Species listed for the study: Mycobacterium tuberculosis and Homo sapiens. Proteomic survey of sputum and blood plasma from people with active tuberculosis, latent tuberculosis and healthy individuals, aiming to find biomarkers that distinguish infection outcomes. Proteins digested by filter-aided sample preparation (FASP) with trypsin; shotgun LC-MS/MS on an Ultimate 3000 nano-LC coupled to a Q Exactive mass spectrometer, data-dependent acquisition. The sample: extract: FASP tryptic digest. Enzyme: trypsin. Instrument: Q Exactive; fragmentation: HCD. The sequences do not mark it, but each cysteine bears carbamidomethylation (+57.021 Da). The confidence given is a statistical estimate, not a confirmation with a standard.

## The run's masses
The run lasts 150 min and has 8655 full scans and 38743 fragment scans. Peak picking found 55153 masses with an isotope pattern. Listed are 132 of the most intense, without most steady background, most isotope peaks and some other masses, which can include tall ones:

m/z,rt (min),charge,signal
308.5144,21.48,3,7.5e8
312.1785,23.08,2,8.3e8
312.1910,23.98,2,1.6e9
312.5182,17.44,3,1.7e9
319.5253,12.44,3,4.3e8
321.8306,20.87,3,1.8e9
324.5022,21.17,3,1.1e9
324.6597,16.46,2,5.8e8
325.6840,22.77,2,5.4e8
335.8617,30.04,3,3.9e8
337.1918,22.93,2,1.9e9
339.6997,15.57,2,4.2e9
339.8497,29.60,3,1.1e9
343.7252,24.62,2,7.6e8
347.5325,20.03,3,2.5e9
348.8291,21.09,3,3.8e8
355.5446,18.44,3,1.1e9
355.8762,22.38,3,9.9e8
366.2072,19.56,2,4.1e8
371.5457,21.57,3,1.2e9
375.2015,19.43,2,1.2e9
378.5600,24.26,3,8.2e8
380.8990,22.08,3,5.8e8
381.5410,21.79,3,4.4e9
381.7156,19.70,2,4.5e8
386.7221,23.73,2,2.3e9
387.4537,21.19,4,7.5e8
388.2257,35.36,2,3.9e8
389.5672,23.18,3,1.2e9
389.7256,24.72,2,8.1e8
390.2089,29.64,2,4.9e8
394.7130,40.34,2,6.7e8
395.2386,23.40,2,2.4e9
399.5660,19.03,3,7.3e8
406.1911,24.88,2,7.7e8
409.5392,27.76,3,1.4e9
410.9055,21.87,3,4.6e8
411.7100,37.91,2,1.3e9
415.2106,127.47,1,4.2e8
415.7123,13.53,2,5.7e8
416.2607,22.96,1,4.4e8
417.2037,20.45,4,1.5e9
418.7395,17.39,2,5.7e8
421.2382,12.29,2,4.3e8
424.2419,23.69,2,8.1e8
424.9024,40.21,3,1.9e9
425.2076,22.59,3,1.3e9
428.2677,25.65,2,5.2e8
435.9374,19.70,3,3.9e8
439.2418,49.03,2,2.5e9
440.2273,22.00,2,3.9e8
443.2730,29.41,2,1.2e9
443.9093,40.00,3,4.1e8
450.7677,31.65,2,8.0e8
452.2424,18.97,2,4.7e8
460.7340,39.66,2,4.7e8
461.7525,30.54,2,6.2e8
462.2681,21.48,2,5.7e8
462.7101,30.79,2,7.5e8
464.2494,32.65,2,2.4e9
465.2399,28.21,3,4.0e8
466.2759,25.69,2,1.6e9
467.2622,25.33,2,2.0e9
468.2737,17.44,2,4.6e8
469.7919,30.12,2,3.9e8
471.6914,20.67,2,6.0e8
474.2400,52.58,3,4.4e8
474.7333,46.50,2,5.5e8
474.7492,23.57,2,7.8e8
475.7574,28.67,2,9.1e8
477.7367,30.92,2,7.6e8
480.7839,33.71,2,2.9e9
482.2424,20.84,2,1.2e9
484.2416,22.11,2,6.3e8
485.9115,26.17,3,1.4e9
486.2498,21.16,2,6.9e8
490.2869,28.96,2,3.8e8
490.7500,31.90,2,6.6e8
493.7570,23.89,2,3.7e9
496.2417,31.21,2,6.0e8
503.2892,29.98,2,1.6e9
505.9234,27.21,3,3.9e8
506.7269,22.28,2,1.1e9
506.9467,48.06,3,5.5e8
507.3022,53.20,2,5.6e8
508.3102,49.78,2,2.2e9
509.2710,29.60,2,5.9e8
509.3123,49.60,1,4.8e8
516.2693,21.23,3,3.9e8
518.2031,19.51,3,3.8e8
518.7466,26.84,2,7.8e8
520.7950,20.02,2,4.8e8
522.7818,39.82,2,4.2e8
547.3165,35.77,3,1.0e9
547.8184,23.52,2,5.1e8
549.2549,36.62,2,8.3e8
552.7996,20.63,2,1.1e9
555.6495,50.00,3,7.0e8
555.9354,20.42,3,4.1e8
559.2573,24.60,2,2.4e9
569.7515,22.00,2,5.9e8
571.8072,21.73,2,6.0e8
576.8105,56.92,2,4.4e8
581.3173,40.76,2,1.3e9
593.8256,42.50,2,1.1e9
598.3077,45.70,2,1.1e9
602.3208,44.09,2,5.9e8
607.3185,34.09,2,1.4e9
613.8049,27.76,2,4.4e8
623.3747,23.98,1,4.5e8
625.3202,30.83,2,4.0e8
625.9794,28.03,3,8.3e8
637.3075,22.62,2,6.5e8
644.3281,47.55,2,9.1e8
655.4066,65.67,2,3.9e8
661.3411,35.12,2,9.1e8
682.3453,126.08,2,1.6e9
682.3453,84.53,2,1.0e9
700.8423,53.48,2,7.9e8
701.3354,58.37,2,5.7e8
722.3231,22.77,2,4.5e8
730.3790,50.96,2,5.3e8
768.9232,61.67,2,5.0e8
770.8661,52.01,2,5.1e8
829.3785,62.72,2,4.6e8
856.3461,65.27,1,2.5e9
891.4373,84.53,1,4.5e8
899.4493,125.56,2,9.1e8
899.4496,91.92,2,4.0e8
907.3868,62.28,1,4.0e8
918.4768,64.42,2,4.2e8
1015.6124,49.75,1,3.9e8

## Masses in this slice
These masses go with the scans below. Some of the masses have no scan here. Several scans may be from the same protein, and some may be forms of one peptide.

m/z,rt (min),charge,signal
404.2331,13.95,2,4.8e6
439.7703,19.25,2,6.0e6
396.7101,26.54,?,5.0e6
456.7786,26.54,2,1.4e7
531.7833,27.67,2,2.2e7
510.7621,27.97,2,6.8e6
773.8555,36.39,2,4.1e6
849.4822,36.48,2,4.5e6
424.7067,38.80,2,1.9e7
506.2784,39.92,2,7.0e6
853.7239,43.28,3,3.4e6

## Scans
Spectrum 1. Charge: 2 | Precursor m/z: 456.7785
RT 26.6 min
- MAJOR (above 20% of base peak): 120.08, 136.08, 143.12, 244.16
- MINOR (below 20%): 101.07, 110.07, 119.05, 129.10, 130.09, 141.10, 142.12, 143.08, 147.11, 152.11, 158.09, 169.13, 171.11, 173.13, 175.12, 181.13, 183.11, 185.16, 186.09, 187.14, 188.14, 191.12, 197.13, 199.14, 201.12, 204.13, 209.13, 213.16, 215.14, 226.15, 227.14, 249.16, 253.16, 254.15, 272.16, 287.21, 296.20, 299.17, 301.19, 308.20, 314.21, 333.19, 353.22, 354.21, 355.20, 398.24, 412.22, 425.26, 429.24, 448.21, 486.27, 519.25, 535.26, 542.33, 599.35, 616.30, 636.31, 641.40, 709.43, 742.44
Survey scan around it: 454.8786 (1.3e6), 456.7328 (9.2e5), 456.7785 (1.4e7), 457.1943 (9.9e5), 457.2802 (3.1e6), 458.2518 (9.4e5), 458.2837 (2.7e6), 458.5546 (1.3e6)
Peptide call: TLVVLDPR [25%]
From: Protein-glutamine gamma-glutamyltransferase 4 (TGM4, P49221), if the peptide is right
Peak annotations: y1-NH3 at 158.09; y1 at 175.12; a2 at 187.14; b2-H2O at 197.13; b2 at 215.14; b3-H2O at 296.20; b3 at 314.21; y5 at 599.35

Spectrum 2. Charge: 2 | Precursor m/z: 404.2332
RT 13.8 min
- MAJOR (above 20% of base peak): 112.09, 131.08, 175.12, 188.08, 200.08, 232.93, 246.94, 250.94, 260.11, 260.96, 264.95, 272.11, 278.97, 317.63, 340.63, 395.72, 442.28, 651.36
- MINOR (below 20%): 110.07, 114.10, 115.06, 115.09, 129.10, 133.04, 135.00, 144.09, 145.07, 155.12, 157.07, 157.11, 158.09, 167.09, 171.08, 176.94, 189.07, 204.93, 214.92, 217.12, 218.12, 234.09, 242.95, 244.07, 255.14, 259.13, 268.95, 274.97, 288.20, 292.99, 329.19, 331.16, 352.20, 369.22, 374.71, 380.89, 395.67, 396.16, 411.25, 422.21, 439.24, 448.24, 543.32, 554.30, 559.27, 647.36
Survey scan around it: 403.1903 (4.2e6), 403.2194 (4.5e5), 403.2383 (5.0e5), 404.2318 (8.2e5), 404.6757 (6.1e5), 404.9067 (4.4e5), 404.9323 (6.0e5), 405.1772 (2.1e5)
Peptide call: RPGQPPR [98%]
From: Probable non-functional immunoglobulin kappa variable 2D-24 (IGKV2D-24, A0A075B6R9) (or a close relative)
Peak annotations: imm(R-NH3) at 112.09; y1-H2O at 157.11; y1-NH3 at 158.09; y1 at 175.12; y2-NH3 at 255.14; y3-NH3 at 352.20; y3 at 369.22; prec-NH3++ at 395.72; a4 at 411.25; b4-NH3 at 422.21; b4 at 439.24; y5 at 554.30; y6 at 651.36

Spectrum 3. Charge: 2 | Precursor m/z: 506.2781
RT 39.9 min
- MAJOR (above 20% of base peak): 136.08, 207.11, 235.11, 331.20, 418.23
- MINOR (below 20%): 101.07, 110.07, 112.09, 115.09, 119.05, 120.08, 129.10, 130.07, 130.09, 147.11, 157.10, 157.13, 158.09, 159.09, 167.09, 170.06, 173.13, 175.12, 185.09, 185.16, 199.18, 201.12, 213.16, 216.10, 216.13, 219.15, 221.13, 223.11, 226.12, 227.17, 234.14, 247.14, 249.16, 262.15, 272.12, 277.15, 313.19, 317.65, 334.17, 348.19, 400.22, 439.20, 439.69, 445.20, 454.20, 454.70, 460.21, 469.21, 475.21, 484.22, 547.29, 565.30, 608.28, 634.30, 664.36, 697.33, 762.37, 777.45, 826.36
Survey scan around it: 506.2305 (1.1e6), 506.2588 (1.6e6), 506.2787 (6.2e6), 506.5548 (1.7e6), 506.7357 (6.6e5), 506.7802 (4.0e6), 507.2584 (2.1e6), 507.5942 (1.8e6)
Peptide call: AYLVFSPSK [99%]
From: Alpha-2-macroglobulin (A2M, P01023)
Peak annotations: imm(F) at 120.08; y1-H2O at 129.10; y1-NH3 at 130.09; imm(Y) at 136.08; y1 at 147.11; int SP-CO at 157.10; int SP at 185.09; int LV-CO at 185.16; a2 at 207.11; int LV at 213.16; y2-H2O at 216.13; int VF-CO at 219.15; y2 at 234.14; b2 at 235.11; int VF at 247.14; int YL-CO at 249.16; int SPS at 272.12; int YL at 277.15; y3-H2O at 313.19; y3 at 331.20; int VFS at 334.17; b3 at 348.19; y4-H2O at 400.22; y4 at 418.23; y5-H2O at 547.29; y5 at 565.30; y6 at 664.36; y7 at 777.45

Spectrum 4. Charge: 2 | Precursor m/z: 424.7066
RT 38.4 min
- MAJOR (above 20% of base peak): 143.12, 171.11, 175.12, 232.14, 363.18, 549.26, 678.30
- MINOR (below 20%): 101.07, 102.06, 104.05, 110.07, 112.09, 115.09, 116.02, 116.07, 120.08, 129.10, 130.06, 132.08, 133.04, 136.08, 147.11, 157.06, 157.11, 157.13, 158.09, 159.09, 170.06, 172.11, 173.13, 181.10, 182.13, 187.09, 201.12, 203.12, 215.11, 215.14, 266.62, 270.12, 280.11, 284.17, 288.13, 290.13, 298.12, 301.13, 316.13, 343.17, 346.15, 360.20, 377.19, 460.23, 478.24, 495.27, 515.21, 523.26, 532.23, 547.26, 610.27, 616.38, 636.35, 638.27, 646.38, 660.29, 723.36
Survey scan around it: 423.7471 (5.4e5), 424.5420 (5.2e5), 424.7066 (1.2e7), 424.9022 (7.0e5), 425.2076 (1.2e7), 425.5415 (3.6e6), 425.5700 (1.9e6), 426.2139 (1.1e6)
Peptide call: GLEWMGR [99%]
From: Immunoglobulin heavy variable 5-10-1 (IGHV5-10-1, A0A0J9YXX1)
Peak annotations: imm(E) at 102.06; imm(M) at 104.05; imm(R-NH3) at 112.09; a2 at 143.12; y1-H2O at 157.11; y1-NH3 at 158.09; imm(W) at 159.09; b2 at 171.11; y1 at 175.12; y2-NH3 at 215.11; y2 at 232.14; y4-NH3++ at 266.62; int EW-CO at 288.13; int EW-H2O at 298.12; int EW at 316.13; y3-NH3 at 346.15; y3 at 363.18; y4-NH3 at 532.23; y4 at 549.26; y5-H2O at 660.29; y5 at 678.30
Likely co-fragmented peptide: RYGTCIYQGR, 3+, precursor 425.21. Ions: y3 at 360.20; b3 at 377.19; b4 at 478.24; y4 at 523.26; y5 at 636.35; b5 at 638.27

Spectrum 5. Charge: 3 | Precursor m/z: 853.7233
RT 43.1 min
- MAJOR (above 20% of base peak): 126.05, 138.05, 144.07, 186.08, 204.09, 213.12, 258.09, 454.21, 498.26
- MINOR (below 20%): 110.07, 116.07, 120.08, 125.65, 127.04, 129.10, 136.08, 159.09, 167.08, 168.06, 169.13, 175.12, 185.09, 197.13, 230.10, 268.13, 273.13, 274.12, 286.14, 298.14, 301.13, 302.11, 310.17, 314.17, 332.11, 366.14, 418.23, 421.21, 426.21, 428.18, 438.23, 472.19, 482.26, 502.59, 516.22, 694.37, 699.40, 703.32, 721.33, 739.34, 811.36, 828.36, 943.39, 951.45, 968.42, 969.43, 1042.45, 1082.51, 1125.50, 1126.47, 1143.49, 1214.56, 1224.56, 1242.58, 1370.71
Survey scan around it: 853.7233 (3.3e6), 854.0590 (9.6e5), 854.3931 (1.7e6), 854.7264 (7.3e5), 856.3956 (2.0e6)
Peptide call: GLGGAMVWALDLDDFAGFSCNQGR via the M+2 peak [40%]
From: Chitotriosidase-1 (CHIT1, Q13231), if the peptide is right
Peak annotations: imm(F) at 120.08; imm(W) at 159.09; y1 at 175.12; y10-H2O at 1125.50; y10-NH3 at 1126.47; y10 at 1143.49

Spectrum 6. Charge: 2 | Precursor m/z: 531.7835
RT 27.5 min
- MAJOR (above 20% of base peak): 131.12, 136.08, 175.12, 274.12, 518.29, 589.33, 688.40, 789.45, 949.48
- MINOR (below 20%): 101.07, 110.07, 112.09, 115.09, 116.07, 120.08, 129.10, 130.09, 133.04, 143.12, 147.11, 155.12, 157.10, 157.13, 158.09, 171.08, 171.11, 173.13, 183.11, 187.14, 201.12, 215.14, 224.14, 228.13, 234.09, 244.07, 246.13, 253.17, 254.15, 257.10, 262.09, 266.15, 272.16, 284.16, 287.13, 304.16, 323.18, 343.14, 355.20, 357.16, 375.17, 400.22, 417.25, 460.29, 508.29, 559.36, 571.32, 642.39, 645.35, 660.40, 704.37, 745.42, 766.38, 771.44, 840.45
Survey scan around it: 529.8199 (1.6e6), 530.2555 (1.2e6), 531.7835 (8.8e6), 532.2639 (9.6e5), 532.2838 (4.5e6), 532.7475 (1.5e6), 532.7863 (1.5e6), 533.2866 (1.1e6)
Peptide call: LCTVATLRE [99%]
From: Albumin (ALB, P02768)
Peak annotations: imm(R-NH3) at 112.09; imm(C(cam)) at 133.04; int VA-CO at 143.12; int VA at 171.11; int TV-CO at 173.13; int TV-H2O at 183.11; int TL-CO at 187.14; int TV at 201.12; int TL at 215.14; int CT-CO at 234.09; int CT-H2O at 244.07; a2 at 246.13; int TVA-H2O at 254.15; int CT at 262.09; int TVA at 272.16; b2 at 274.12; y2-NH3 at 287.13; y2 at 304.16; b3-H2O at 357.16; b3 at 375.17; y3-NH3 at 400.22; y3 at 417.25; y4 at 518.29; y5-H2O at 571.32; y5 at 589.33; y6 at 688.40; y7-H2O at 771.44; y7 at 789.45; y8 at 949.48

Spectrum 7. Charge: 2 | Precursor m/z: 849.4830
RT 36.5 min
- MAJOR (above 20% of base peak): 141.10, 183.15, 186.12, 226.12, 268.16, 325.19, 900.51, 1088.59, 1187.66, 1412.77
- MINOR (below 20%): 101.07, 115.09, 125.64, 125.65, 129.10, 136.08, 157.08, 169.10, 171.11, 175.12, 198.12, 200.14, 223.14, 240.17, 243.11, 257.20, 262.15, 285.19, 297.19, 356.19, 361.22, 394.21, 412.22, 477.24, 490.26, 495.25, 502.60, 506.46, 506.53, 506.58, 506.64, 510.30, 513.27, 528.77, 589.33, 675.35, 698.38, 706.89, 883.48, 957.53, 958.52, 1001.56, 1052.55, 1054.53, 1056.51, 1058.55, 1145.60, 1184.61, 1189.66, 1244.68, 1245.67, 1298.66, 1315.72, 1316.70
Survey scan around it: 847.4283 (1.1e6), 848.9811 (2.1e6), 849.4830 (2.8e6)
Peptide call: KKPVSGGSVGKSSARPR [25%]; APGVARGPTPYWRLR via the M+1 peak [10%]
Peak annotations (best match): y1 at 175.12; b2-NH3 at 240.17; b2 at 257.20; y13 at 1245.67

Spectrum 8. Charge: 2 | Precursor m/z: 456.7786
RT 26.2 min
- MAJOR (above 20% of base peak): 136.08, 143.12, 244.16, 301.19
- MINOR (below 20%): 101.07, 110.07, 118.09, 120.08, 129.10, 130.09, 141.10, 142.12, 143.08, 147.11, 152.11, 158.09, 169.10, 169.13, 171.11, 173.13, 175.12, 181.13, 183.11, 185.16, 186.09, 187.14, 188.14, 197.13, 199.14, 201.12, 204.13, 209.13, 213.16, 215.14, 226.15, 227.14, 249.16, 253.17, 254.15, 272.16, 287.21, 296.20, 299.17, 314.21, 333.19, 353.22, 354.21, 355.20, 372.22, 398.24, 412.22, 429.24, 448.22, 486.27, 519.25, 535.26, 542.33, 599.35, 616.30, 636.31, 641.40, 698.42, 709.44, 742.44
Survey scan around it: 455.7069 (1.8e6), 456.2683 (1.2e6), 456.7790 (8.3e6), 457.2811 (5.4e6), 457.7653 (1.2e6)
Peptide call: TLVVLDPR [35%]
From: Protein-glutamine gamma-glutamyltransferase 4 (TGM4, P49221), if the peptide is right
Peak annotations: y1-NH3 at 158.09; y1 at 175.12; a2 at 187.14; b2-H2O at 197.13; b2 at 215.14; b3-H2O at 296.20; b3 at 314.21; y5 at 599.35; b6 at 641.40; y6 at 698.42

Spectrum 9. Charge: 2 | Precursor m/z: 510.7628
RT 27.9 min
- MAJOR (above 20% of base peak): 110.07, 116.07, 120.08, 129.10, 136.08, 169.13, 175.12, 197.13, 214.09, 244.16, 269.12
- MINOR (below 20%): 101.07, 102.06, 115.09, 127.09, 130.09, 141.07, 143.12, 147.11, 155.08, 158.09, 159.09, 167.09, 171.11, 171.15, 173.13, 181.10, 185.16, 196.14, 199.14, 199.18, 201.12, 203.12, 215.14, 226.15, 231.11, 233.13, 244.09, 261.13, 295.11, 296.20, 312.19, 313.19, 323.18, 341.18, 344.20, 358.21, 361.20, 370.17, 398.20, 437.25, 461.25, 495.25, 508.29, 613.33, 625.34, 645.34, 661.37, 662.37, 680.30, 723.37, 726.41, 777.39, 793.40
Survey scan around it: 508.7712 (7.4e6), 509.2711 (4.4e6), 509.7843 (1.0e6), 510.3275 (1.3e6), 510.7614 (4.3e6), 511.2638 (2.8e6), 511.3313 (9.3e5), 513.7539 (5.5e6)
Peptide call: FM(ox)LTPGNPK [99%]
From: Neutrophil collagenase (MMP8, P22894)
Peak annotations: imm(F) at 120.08; y1-H2O at 129.10; y1-NH3 at 130.09; y1 at 147.11; y2-H2O at 226.15; b2-CH4SO at 231.11; y2 at 244.16; int PGN at 269.12; b2 at 295.11; int LTP at 312.19; y3-NH3 at 341.18; b3-CH4SO at 344.20; y3 at 358.21; int TPGN at 370.17; y4-NH3 at 398.20; y5-NH3 at 495.25; y6 at 613.33; y7 at 726.41

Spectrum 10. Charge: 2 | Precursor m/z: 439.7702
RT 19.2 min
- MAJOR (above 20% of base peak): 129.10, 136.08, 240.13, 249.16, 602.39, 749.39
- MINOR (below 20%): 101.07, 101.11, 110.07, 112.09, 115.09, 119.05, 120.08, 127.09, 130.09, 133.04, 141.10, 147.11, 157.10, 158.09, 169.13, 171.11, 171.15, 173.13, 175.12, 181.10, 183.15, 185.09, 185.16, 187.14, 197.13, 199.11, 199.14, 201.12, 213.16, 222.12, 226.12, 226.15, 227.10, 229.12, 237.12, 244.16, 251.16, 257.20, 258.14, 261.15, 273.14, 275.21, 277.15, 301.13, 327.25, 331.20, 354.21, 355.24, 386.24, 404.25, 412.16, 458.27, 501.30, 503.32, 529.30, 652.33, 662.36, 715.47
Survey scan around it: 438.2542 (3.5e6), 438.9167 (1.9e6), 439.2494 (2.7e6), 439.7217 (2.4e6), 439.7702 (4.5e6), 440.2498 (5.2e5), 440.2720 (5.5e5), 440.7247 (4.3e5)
Peptide call: YIVVEKK [99%]
From: Beta-microseminoprotein (MSMB, P08118)
Peak annotations: imm(K) at 101.11; y1-H2O at 129.10; y1-NH3 at 130.09; imm(Y) at 136.08; y1 at 147.11; int VV-CO at 171.15; int IV-CO at 185.16; int VV at 199.14; int VE-CO at 201.12; int IV at 213.16; int VE at 229.12; int EK-H2O at 240.13; a2 at 249.16; y2-H2O at 257.20; int EK at 258.14; y2 at 275.21; b2 at 277.15; y3-H2O at 386.24; y3 at 404.25; y4 at 503.32; y5 at 602.39; y6 at 715.47

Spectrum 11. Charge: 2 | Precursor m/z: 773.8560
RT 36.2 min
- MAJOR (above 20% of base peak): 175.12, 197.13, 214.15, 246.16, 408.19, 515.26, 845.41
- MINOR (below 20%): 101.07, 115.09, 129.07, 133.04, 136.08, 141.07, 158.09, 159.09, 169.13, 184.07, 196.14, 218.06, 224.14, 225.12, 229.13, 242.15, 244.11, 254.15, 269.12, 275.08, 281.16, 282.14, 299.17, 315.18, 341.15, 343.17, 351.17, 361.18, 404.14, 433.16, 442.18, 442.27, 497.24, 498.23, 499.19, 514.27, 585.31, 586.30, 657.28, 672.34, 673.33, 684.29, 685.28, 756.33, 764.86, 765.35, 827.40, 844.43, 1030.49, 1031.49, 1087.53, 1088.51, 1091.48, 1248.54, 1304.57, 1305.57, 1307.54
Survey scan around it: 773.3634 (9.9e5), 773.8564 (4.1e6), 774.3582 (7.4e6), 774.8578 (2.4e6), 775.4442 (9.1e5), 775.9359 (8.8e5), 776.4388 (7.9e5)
Peptide call: no peptide assigned

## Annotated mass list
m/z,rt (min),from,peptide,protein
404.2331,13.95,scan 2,RPGQPPR,IGKV2D-24 (or a close relative)
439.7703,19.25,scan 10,YIVVEKK,MSMB
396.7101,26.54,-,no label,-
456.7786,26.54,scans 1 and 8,TLVVLDPR (only a guess),"TGM4, if the peptide is right"
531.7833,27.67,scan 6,LCTVATLRE,ALB
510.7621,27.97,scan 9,FM(ox)LTPGNPK,MMP8
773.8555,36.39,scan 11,no label,-
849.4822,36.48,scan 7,KKPVSGGSVGKSSARPR (only a guess),-
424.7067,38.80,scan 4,GLEWMGR,IGHV5-10-1
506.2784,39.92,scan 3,AYLVFSPSK,A2M
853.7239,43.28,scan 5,GLGGAMVWALDLDDFAGFSCNQGR via the M+2 peak (only a guess),"CHIT1, if the peptide is right"